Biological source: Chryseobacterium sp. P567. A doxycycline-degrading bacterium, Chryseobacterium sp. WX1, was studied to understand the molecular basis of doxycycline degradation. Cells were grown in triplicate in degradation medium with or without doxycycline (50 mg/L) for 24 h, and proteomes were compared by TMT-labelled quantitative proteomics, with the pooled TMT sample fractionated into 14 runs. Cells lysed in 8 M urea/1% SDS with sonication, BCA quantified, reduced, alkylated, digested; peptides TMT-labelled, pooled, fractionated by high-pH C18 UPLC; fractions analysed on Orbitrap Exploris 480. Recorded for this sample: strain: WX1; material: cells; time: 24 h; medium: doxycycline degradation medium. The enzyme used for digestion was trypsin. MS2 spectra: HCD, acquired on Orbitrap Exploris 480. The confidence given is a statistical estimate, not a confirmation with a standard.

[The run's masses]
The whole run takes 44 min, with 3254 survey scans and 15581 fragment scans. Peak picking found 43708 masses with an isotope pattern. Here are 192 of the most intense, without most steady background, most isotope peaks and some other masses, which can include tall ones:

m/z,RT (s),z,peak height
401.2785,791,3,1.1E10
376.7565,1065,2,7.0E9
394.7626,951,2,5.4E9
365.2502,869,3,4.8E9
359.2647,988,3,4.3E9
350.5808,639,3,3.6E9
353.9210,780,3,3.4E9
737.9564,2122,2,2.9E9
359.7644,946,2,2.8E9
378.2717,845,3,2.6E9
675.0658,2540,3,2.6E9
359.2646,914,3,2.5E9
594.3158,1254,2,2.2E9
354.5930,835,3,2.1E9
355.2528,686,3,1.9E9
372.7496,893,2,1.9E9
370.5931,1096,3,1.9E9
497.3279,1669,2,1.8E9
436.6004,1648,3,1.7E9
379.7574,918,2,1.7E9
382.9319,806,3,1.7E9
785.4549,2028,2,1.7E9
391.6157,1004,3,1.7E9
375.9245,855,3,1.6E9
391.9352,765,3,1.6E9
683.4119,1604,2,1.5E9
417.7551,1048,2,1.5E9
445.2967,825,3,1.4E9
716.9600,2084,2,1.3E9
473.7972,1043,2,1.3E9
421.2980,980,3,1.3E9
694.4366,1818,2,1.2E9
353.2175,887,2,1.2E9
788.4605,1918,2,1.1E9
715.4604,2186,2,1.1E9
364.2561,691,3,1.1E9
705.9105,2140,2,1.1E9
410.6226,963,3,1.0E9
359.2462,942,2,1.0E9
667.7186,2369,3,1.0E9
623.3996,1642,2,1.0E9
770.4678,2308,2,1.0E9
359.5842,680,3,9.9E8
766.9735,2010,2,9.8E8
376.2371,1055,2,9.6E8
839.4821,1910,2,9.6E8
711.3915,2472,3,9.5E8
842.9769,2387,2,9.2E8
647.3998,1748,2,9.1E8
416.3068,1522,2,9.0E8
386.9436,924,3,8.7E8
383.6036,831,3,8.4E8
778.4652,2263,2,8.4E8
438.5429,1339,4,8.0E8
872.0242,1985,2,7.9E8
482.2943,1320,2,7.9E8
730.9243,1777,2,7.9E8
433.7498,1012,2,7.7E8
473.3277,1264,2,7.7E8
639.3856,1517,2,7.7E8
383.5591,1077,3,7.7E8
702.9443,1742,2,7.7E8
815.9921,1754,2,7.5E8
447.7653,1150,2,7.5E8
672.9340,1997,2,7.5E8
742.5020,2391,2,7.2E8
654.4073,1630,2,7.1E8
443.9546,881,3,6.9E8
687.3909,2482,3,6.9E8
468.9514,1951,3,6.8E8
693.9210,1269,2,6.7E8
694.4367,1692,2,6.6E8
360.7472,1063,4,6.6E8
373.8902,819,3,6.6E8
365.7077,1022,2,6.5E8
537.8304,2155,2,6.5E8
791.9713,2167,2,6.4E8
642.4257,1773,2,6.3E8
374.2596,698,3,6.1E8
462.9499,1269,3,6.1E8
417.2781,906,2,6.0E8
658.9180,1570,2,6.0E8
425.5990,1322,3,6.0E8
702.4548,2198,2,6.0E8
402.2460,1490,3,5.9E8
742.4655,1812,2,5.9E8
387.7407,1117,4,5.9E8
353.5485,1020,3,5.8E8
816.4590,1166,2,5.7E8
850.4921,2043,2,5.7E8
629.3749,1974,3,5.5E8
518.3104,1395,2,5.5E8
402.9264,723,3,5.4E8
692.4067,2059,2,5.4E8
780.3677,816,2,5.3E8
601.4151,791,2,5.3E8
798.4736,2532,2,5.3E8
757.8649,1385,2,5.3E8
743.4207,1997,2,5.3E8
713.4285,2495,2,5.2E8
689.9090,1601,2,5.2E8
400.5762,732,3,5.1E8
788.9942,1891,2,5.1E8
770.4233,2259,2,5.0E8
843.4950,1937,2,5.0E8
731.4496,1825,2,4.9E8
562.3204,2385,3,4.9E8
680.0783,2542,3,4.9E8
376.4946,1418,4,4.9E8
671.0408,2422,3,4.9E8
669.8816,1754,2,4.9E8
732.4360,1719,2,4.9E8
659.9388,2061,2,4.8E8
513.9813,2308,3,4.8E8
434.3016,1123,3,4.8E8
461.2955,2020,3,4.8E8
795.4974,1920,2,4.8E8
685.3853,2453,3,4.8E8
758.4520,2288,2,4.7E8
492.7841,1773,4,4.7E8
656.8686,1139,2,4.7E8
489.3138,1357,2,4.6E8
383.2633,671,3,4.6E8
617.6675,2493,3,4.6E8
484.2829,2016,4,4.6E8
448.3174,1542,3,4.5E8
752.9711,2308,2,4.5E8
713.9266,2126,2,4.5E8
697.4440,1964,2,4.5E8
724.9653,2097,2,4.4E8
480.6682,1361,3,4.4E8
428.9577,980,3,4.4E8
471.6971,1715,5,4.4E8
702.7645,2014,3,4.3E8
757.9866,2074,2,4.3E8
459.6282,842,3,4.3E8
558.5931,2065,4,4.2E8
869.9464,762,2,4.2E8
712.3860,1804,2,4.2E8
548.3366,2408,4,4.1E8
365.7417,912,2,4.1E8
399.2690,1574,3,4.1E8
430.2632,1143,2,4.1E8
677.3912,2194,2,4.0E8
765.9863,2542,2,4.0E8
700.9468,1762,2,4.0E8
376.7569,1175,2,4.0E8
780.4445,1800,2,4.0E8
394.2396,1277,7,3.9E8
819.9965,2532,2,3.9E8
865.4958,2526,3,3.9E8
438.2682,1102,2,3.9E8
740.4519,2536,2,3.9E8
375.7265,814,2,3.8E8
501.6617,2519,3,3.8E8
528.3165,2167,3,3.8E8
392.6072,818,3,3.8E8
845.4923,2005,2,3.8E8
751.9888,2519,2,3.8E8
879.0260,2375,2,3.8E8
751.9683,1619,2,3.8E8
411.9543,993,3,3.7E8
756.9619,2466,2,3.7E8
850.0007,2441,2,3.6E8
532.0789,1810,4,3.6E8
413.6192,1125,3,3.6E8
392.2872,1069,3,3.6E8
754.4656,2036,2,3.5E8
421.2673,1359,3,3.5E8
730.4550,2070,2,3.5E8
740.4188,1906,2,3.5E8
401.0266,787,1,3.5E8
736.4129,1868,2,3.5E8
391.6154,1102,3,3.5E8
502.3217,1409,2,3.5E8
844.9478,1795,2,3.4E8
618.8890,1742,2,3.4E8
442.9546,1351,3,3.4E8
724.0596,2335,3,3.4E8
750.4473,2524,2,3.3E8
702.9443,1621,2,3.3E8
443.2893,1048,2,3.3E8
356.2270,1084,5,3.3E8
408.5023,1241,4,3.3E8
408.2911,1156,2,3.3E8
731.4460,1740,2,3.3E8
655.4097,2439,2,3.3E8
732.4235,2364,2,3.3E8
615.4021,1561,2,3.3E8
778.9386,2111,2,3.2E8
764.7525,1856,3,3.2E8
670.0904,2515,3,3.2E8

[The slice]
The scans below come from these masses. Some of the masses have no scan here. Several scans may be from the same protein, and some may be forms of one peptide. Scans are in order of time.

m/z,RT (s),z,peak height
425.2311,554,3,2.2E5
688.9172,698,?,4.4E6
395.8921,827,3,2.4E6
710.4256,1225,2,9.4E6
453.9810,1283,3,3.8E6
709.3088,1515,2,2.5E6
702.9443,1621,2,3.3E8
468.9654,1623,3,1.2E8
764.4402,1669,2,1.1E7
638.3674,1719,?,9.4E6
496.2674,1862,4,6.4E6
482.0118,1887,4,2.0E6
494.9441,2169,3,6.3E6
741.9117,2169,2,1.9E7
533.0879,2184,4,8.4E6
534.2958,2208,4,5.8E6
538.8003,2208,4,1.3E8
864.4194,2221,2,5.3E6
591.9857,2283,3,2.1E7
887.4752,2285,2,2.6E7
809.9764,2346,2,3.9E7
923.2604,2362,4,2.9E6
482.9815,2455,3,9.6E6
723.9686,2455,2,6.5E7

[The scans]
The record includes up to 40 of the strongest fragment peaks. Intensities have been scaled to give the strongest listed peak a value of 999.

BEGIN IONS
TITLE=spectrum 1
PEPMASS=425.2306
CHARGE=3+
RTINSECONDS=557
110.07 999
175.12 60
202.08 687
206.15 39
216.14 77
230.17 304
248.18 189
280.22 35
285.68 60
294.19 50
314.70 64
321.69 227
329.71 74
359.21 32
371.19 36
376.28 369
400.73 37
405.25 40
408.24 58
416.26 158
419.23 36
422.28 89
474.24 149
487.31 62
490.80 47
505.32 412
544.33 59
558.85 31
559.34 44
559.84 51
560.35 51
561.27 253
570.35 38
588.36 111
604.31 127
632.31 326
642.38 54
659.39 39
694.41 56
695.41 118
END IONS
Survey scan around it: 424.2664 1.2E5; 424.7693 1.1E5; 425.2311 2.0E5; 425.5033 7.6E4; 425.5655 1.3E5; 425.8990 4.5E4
Plausible peptides:
1. (tmt)-EDSAHEK(tmt)	firm
Ions assigned: 110.07 = H immonium, 230.17 = cleaved tag, 321.69 = y3++, 359.21 = b1, 376.28 = y1, 400.73 = y5++, 419.23 = parent-H2O+++, 474.24 = b2, 487.31 = y2-H2O, 505.32 = y2, 561.27 = b3, 604.31 = a4, 632.31 = b4, 642.38 = y3

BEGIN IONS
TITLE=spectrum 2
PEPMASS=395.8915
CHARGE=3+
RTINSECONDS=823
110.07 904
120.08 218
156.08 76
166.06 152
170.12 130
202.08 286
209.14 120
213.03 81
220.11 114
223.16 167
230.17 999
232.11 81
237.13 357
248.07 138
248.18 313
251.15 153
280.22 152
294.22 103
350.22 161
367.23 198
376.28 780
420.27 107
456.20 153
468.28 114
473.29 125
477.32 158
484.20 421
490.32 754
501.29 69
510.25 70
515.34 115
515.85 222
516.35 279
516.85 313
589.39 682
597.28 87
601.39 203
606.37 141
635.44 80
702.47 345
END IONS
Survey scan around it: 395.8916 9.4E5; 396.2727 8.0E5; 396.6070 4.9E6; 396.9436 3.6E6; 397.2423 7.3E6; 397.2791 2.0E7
Plausible peptides:
1. SC(cam)VHIVNK(tmt)	firm
Ions assigned: 110.07 = H immonium, 209.14 = int(VH-CO), 223.16 = int(HI-CO), 230.17 = cleaved tag, 237.13 = int(VH), 248.07 = b2, 251.15 = int(HI), 350.22 = int(VHI), 376.28 = y1, 420.27 = y5++, 456.20 = a4, 473.29 = y2-NH3, 484.20 = b4, 490.32 = y2, 510.25 = int(C(cam)VHI), 589.39 = y3, 597.28 = b5, 702.47 = y4

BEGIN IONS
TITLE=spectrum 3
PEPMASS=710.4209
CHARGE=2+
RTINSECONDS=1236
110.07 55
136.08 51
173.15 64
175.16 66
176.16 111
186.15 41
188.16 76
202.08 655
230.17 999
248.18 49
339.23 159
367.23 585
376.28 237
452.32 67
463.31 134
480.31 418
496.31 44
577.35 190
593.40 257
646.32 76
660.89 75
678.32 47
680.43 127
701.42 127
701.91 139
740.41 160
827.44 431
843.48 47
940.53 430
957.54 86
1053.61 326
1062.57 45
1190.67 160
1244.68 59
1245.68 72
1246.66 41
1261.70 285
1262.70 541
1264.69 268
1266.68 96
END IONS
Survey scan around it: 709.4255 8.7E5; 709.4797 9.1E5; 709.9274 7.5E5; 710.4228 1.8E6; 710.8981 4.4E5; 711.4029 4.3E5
Plausible peptides:
1. (tmt)-HLLSYNSK(tmt)	firm
Ions assigned: 110.07 = H immonium, 136.08 = Y immonium, 230.17 = cleaved tag, 339.23 = a1, 367.23 = b1, 376.28 = y1, 452.32 = a2, 463.31 = y2, 480.31 = b2, 577.35 = y3, 593.40 = b3, 680.43 = b4, 701.42 = parent-H2O++, 701.91 = parent-NH3++, 740.41 = y4, 827.44 = y5, 940.53 = y6, 957.54 = b6, 1053.61 = y7

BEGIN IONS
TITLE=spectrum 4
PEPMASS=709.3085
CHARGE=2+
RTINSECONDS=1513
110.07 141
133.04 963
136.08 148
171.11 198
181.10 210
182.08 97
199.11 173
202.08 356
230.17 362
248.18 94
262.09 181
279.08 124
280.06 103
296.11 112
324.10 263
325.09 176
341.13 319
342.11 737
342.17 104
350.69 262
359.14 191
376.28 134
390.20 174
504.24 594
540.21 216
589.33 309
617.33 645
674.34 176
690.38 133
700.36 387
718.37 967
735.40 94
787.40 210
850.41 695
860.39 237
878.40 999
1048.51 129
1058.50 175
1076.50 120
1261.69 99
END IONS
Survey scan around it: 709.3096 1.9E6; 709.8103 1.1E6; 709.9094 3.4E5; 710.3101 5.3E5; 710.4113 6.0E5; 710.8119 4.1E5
Plausible peptides:
1. (tmt)-C(cam)NLTC(cam)PTC(cam)Y	firm
Ions assigned: 133.04 = C(cam) immonium, 136.08 = Y immonium, 171.11 = int(PT-CO), 181.10 = int(PT-H2O), 182.08 = y1, 199.11 = int(PT), 230.17 = cleaved tag, 262.09 = int(TC(cam)), 324.10 = y2-H2O, 341.13 = int(TC(cam)P-H2O), 342.11 = y2, 359.14 = int(TC(cam)P), 390.20 = b1, 504.24 = b2, 540.21 = y4, 589.33 = a3, 617.33 = b3, 690.38 = a4, 700.36 = b4-H2O, 718.37 = b4, 850.41 = a5, 860.39 = b5-H2O, 878.40 = b5, 1048.51 = a7, 1058.50 = b7-H2O, 1076.50 = b7

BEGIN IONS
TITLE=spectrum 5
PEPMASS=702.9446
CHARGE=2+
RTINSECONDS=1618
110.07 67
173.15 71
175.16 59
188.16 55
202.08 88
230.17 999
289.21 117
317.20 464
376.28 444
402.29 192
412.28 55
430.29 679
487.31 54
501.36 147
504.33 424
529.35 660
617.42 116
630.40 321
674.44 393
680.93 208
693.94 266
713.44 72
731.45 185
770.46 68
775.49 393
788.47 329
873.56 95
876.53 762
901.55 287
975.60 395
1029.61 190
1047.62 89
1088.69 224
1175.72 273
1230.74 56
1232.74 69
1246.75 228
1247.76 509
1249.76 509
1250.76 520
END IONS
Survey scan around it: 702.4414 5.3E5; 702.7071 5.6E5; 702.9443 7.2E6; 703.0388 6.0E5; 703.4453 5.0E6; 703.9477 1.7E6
Plausible peptides:
1. (tmt)-SLVTTGIQK(tmt)	firm
Ions assigned: 230.17 = cleaved tag, 289.21 = a1, 317.20 = b1, 376.28 = y1, 402.29 = a2, 412.28 = b2-H2O, 430.29 = b2, 487.31 = y2-NH3, 501.36 = a3, 504.33 = y2, 529.35 = b3, 617.42 = y3, 630.40 = b4, 674.44 = y4, 693.94 = parent-H2O++, 713.44 = b5-H2O, 731.45 = b5, 770.46 = b6-H2O, 775.49 = y5, 788.47 = b6, 873.56 = a7, 876.53 = y6, 901.55 = b7, 975.60 = y7, 1029.61 = b8, 1088.69 = y8

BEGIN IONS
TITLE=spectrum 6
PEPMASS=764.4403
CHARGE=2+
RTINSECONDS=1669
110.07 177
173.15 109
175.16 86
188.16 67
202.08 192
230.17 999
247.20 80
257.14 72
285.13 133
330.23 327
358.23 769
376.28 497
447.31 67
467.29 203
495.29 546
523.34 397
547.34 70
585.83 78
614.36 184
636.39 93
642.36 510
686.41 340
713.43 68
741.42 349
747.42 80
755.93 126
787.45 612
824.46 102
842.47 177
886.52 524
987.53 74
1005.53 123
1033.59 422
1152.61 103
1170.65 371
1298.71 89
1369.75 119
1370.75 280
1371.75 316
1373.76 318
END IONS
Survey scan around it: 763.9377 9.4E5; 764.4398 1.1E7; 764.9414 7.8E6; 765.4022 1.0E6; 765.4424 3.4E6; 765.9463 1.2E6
Plausible peptides:
1. (tmt)-QHFVTYFK(tmt)	firm
Ions assigned: 110.07 = H immonium, 230.17 = cleaved tag, 257.14 = int(HF-CO), 285.13 = int(HF), 330.23 = a1, 358.23 = b1, 376.28 = y1, 467.29 = a2, 495.29 = b2, 523.34 = y2, 585.83 = y7++, 614.36 = a3, 642.36 = b3, 686.41 = y3, 713.43 = a4, 741.42 = b4, 755.93 = parent-NH3++, 787.45 = y4, 824.46 = b5-H2O, 842.47 = b5, 886.52 = y5, 987.53 = b6-H2O, 1005.53 = b6, 1033.59 = y6, 1152.61 = b7, 1170.65 = y7

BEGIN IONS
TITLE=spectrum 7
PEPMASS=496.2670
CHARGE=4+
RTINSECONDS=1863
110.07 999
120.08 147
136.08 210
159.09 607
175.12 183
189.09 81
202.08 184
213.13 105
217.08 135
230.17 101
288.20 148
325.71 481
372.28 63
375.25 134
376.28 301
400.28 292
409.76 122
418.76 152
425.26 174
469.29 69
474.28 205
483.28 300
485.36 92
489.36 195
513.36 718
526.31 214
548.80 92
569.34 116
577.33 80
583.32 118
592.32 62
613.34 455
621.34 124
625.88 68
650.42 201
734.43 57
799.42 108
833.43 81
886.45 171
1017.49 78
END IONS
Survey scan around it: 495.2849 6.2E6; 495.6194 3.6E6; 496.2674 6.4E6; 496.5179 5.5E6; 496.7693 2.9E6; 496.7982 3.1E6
Plausible peptides:
1. (tmt)-GLIHVSEMSWSTHLR	firm
Ions assigned: 110.07 = H immonium, 159.09 = W immonium, 175.12 = y1, 189.09 = int(ST), 213.13 = y3++, 217.08 = int(SE), 230.17 = cleaved tag, 288.20 = y2, 325.71 = b4++, 372.28 = a2, 375.25 = b5++, 400.28 = b2, 409.76 = b6-H2O++, 418.76 = b6++, 425.26 = y3, 474.28 = b7-H2O++, 483.28 = b7++, 485.36 = a3, 513.36 = b3, 526.31 = y4, 548.80 = b8++, 583.32 = b9-H2O++, 592.32 = b9++, 613.34 = y5, 650.42 = b4, 799.42 = y6, 886.45 = y7, 1017.49 = y8

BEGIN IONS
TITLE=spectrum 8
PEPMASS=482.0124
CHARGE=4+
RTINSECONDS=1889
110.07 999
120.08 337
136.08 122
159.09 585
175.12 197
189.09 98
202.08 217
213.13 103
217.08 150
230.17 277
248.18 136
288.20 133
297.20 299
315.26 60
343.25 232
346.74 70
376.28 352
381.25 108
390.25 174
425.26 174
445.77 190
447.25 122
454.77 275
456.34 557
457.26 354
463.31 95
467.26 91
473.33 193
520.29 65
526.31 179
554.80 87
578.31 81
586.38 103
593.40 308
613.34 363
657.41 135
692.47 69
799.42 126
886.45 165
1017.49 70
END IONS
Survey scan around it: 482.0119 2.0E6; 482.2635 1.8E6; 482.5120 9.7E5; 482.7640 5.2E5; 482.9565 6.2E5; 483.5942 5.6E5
Compared with scan 7, this peptide measures about 57.02 Da lighter. The peaks in common include that scan's y2, y3, y3++, y4, y5, y6, y7 and y8. Moved by the same mass, divided by the ion's charge: scan 7's b2 to 343.25 (b1 here), b3 to 456.34 (b2 here), b4 to 593.40 (b3 here), b4++ to 297.20 (b3++ here), b5++ to 346.74 (b4++ here).
Plausible peptides:
1. (tmt)-LIHVSEMSWSTHLR	firm
Ions assigned: 110.07 = H immonium, 159.09 = W immonium, 175.12 = y1, 189.09 = int(ST), 213.13 = y3++, 217.08 = int(SE), 230.17 = cleaved tag, 288.20 = y2, 297.20 = b3++, 315.26 = a1, 343.25 = b1, 346.74 = b4++, 381.25 = b5-H2O++, 390.25 = b5++, 425.26 = y3, 445.77 = b6-H2O++, 454.77 = b6++, 456.34 = b2, 520.29 = b7++, 526.31 = y4, 554.80 = b8-H2O++, 593.40 = b3, 613.34 = y5, 692.47 = b4, 799.42 = y6, 886.45 = y7, 1017.49 = y8

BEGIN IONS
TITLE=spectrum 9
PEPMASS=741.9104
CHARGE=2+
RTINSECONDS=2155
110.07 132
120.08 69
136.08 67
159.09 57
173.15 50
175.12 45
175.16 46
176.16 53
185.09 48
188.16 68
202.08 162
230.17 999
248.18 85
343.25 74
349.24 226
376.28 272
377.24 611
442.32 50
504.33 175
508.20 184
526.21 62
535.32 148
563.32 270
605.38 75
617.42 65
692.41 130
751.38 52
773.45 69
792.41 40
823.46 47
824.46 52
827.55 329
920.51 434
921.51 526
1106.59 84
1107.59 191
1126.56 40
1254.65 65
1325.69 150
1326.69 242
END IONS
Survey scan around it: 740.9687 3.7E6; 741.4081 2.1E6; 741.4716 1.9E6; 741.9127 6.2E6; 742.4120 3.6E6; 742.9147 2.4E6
Plausible peptides:
1. (tmt)-FWPMSTQK(tmt)	firm
Ions assigned: 120.08 = F immonium, 159.09 = W immonium, 230.17 = cleaved tag, 349.24 = a1, 376.28 = y1, 377.24 = b1, 504.33 = y2, 535.32 = a2, 563.32 = b2, 605.38 = y3, 692.41 = y4, 823.46 = y5, 920.51 = y6, 1106.59 = y7

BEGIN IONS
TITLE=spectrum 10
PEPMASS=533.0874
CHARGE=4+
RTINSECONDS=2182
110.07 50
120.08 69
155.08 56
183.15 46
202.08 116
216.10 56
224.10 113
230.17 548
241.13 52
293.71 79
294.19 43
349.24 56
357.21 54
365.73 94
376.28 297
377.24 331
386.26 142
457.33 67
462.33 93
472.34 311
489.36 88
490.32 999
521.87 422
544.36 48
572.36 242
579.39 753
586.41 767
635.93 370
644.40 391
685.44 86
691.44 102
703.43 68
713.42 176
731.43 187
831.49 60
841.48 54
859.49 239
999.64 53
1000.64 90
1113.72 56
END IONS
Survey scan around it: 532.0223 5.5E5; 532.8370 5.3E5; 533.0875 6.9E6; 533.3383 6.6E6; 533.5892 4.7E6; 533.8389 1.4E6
Plausible peptides:
1. (tmt)-FLPGSQIDVK(tmt)PIK(tmt)	firm
Ions assigned: 120.08 = F immonium, 155.08 = int(PG), 216.10 = int(SQ), 230.17 = cleaved tag, 293.71 = y3++, 349.24 = a1, 376.28 = y1, 377.24 = b1, 457.33 = int(VK(tmt)), 462.33 = a2, 472.34 = y4++, 489.36 = y2, 490.32 = b2, 521.87 = y5++, 572.36 = int(DVK(tmt)), 579.39 = y6++, 586.41 = y3, 635.93 = y7++, 644.40 = b4, 685.44 = int(IDVK(tmt)), 691.44 = y8-NH3++, 703.43 = a5, 713.42 = b5-H2O, 731.43 = b5, 831.49 = a6, 841.48 = b6-H2O, 859.49 = b6

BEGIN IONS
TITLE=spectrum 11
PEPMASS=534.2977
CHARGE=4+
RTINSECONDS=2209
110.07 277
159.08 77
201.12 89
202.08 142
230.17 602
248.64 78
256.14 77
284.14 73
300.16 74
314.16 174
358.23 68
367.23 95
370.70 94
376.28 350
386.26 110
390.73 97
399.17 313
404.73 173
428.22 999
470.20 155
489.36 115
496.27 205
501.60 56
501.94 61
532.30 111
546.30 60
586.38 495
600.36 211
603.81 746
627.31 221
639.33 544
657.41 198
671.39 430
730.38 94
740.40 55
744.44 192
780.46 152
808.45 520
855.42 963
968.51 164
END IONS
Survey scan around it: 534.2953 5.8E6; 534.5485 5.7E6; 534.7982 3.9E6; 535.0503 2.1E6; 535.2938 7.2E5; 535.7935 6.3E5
Plausible peptides:
1. (tmt)-QLEAHPWDALSAD(-h2o)LK(tmt)	good
Ions assigned: 110.07 = H immonium, 159.08 = int(SA), 201.12 = int(LS), 230.17 = cleaved tag, 256.14 = int(PW-CO), 284.14 = int(PW), 358.23 = b1, 376.28 = y1, 399.17 = int(PWD), 404.73 = b5++, 470.20 = int(PWDA), 489.36 = y2, 546.30 = b7++, 586.38 = y3, 600.36 = b3, 603.81 = b8++, 639.33 = b9++, 657.41 = y4, 671.39 = b4, 730.38 = b11-H2O++, 744.44 = y5, 780.46 = a5, 808.45 = b5

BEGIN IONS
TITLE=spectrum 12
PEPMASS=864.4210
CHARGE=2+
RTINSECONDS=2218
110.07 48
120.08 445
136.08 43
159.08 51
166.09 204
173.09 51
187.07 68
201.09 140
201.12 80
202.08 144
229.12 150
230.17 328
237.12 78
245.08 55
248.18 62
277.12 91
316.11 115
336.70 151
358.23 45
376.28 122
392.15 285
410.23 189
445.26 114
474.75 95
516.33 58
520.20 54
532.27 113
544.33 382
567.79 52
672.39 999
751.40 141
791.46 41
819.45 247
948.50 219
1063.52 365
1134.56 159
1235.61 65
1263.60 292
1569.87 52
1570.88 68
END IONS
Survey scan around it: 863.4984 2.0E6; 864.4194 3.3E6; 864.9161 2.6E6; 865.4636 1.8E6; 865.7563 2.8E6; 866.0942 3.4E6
Plausible peptides:
1. (tmt)-GASVQFEDAEVEAF	firm
Ions assigned: 120.08 = F immonium, 159.08 = int(AS), 166.09 = y1, 173.09 = int(AE-CO), 187.07 = int(DA), 201.09 = int(AE), 201.12 = int(EV-CO), 229.12 = int(EV), 230.17 = cleaved tag, 237.12 = y2, 245.08 = int(ED), 277.12 = int(FE), 316.11 = int(EDA), 358.23 = b2, 392.15 = int(FED), 445.26 = b3, 516.33 = a4, 520.20 = int(QFED), 544.33 = b4, 672.39 = b5, 791.46 = a6, 819.45 = b6, 948.50 = b7, 1063.52 = b8, 1134.56 = b9, 1235.61 = a10, 1263.60 = b10

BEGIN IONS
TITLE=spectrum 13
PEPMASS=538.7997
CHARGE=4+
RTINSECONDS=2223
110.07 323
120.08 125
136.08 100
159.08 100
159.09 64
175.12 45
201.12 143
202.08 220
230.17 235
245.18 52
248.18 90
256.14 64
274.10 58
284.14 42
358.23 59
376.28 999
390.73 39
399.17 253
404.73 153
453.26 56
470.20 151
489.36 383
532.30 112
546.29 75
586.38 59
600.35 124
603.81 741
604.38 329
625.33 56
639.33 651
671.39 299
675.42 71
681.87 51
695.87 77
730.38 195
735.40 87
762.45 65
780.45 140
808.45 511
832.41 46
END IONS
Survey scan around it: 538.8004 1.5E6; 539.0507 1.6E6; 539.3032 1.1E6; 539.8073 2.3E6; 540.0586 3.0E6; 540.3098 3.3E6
Against scan 11, this peptide measures about 18.01 Da heavier. Recurring here: that scan's b4, b5, b5++, b7++, b8++, b9++, y1 and y2. Moved by the same mass: that scan's y3 to 604.38, y4 to 675.42, y5 to 762.45.
Plausible peptides:
1. (tmt)-QLEAHPWDALSADLK(tmt)	firm
Ions assigned: 110.07 = H immonium, 159.08 = int(SA), 159.09 = W immonium, 201.12 = int(LS), 230.17 = cleaved tag, 245.18 = y2++, 256.14 = int(PW-CO), 274.10 = int(SAD), 284.14 = int(PW), 358.23 = b1, 376.28 = y1, 399.17 = int(PWD), 404.73 = b5++, 453.26 = b6++, 470.20 = int(PWDA), 489.36 = y2, 546.29 = b7++, 586.38 = y3-H2O, 600.35 = b3, 603.81 = b8++, 604.38 = y3, 639.33 = b9++, 671.39 = b4, 675.42 = y4, 695.87 = b10++, 730.38 = b11-H2O++, 762.45 = y5, 780.45 = a5, 808.45 = b5, 832.41 = b13++

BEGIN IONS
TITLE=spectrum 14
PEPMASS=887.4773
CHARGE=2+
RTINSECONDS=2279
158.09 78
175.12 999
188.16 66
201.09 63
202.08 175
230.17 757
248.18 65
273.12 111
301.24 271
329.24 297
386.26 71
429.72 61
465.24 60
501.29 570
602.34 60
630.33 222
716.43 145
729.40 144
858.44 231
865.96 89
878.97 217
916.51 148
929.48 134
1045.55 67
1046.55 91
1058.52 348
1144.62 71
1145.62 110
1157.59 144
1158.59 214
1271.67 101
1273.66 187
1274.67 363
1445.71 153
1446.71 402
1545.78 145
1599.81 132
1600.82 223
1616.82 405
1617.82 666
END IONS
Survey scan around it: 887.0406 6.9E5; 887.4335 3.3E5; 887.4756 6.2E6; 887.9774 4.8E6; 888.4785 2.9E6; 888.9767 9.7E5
Plausible peptides:
1. (tmt)-VGDEVEAEVLTLDR	firm
Ions assigned: 158.09 = y1-NH3, 175.12 = y1, 201.09 = int(EA), 230.17 = cleaved tag, 273.12 = y2-NH3, 301.24 = a1, 329.24 = b1, 386.26 = b2, 501.29 = b3, 602.34 = a4, 630.33 = b4, 716.43 = y6, 729.40 = b5, 858.44 = b6, 878.97 = parent-NH3++, 916.51 = y8, 929.48 = b7, 1045.55 = y9, 1058.52 = b8, 1144.62 = y10, 1157.59 = b9, 1273.66 = y11, 1445.71 = y13

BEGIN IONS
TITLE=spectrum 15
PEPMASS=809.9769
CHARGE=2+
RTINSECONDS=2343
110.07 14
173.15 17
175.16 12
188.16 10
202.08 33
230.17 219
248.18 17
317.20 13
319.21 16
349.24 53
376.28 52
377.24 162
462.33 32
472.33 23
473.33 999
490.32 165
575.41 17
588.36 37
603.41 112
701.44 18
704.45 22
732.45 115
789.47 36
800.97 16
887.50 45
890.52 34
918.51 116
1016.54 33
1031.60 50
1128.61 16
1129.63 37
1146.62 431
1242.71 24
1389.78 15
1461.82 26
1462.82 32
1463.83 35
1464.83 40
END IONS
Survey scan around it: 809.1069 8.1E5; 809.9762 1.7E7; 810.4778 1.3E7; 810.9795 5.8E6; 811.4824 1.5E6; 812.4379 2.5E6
Plausible peptides:
1. (tmt)-FLLEGEIDPK(tmt)	firm
Ions assigned: 230.17 = cleaved tag, 349.24 = a1, 376.28 = y1, 377.24 = b1, 462.33 = a2, 473.33 = y2, 490.32 = b2, 575.41 = a3, 588.36 = y3, 603.41 = b3, 701.44 = y4, 704.45 = a4, 732.45 = b4, 789.47 = b5, 800.97 = parent-H2O++, 887.50 = y6, 890.52 = a6, 918.51 = b6, 1016.54 = y7, 1031.60 = b7, 1128.61 = b8-H2O, 1129.63 = y8, 1146.62 = b8, 1242.71 = y9

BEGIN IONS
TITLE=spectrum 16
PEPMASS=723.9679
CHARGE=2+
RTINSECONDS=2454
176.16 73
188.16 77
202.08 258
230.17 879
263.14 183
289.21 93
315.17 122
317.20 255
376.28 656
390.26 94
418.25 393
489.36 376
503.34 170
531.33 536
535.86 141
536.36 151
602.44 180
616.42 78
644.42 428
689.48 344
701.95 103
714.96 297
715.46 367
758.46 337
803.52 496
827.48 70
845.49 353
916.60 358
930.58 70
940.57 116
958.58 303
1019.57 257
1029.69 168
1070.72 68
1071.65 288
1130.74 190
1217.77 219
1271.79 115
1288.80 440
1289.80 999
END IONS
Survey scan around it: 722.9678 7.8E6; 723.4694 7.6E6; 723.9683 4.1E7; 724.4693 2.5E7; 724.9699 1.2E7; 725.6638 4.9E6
Plausible peptides:
1. (tmt)-STLLNSLLK(tmt)	firm
Ions assigned: 230.17 = cleaved tag, 289.21 = a1, 315.17 = int(LNS), 317.20 = b1, 376.28 = y1, 390.26 = a2, 418.25 = b2, 489.36 = y2, 503.34 = a3, 531.33 = b3, 602.44 = y3, 616.42 = a4, 644.42 = b4, 689.48 = y4, 714.96 = parent-H2O++, 715.46 = parent-NH3++, 758.46 = b5, 803.52 = y5, 827.48 = b6-H2O, 845.49 = b6, 916.60 = y6, 930.58 = a7, 940.57 = b7-H2O, 958.58 = b7, 1029.69 = y7, 1071.65 = b8, 1130.74 = y8

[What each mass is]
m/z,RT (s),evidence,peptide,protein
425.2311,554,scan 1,(tmt)-EDSAHEK(tmt),Radical SAM protein (A0A411DS49)
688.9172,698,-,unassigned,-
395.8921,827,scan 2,SC(cam)VHIVNK(tmt),Radical SAM protein (A0A411DS49)
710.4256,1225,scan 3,(tmt)-HLLSYNSK(tmt),mannose-1-phosphate guanylyltransferase (A0A411DU89)
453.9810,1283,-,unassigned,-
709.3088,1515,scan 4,(tmt)-C(cam)NLTC(cam)PTC(cam)Y,Radical SAM protein (A0A411DS49)
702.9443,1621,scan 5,(tmt)-SLVTTGIQK(tmt),3-hydroxy-3-methylglutaryl coenzyme A reductase (A0A411DKI6)
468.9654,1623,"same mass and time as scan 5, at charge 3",(tmt)-SLVTTGIQK(tmt),3-hydroxy-3-methylglutaryl coenzyme A reductase (A0A411DKI6)
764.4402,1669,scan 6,(tmt)-QHFVTYFK(tmt),3-hydroxy-3-methylglutaryl coenzyme A reductase (A0A411DKI6)
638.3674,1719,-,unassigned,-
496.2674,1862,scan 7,(tmt)-GLIHVSEMSWSTHLR,Small ribosomal subunit protein bS1 (A0A0N1KSP9)
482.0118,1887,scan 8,(tmt)-LIHVSEMSWSTHLR,Small ribosomal subunit protein bS1 (A0A0N1KSP9)
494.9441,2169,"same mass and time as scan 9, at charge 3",(tmt)-FWPMSTQK(tmt),mannose-1-phosphate guanylyltransferase (A0A411DU89)
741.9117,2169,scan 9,(tmt)-FWPMSTQK(tmt),mannose-1-phosphate guanylyltransferase (A0A411DU89)
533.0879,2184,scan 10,(tmt)-FLPGSQIDVK(tmt)PIK(tmt),Small ribosomal subunit protein bS1 (A0A0N1KSP9)
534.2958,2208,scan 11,(tmt)-QLEAHPWDALSAD(-h2o)LK(tmt),Small ribosomal subunit protein bS1 (A0A0N1KSP9)
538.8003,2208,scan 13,(tmt)-QLEAHPWDALSADLK(tmt),Small ribosomal subunit protein bS1 (A0A0N1KSP9)
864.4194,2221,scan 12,(tmt)-GASVQFEDAEVEAF,Small ribosomal subunit protein bS1 (A0A0N1KSP9)
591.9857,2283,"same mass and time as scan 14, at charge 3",(tmt)-VGDEVEAEVLTLDR,Small ribosomal subunit protein bS1 (A0A0N1KSP9)
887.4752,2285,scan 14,(tmt)-VGDEVEAEVLTLDR,Small ribosomal subunit protein bS1 (A0A0N1KSP9)
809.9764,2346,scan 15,(tmt)-FLLEGEIDPK(tmt),OsmC family peroxiredoxin (A0A411DNA5)
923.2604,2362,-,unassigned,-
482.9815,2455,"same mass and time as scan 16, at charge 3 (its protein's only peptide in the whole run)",(tmt)-STLLNSLLK(tmt),mnmE (rests on one peptide)
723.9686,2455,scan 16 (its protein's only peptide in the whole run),(tmt)-STLLNSLLK(tmt),mnmE (rests on one peptide)

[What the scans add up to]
- Scans 1, 2 and 4: 3 peptides of Radical SAM protein (EU348_19090, A0A411DS49, Chryseobacterium indologenes). These scans cover residues 106-114, 285-291 and 427-434 of its 467 residues.
- Scans 3 and 9: 2 peptides of mannose-1-phosphate guanylyltransferase (EU348_18925, A0A411DU89, Chryseobacterium indologenes). These scans cover residues 9-16 and 285-292 of its 350 residues.
- Scans 5 and 6: 2 peptides of 3-hydroxy-3-methylglutaryl coenzyme A reductase (EU348_06450, A0A411DKI6, Chryseobacterium indologenes). These scans cover residues 386-394 and 416-423 of its 442 residues.
- Scans 7, 8, 10, 11, 12, 13 and 14: 6 peptides of Small ribosomal subunit protein bS1 (AOB46_04880, A0A0N1KSP9, Chryseobacterium indologenes). These scans cover residues 161-173, 292-306, 333-347, 355-368 and 496-509 of its 596 residues.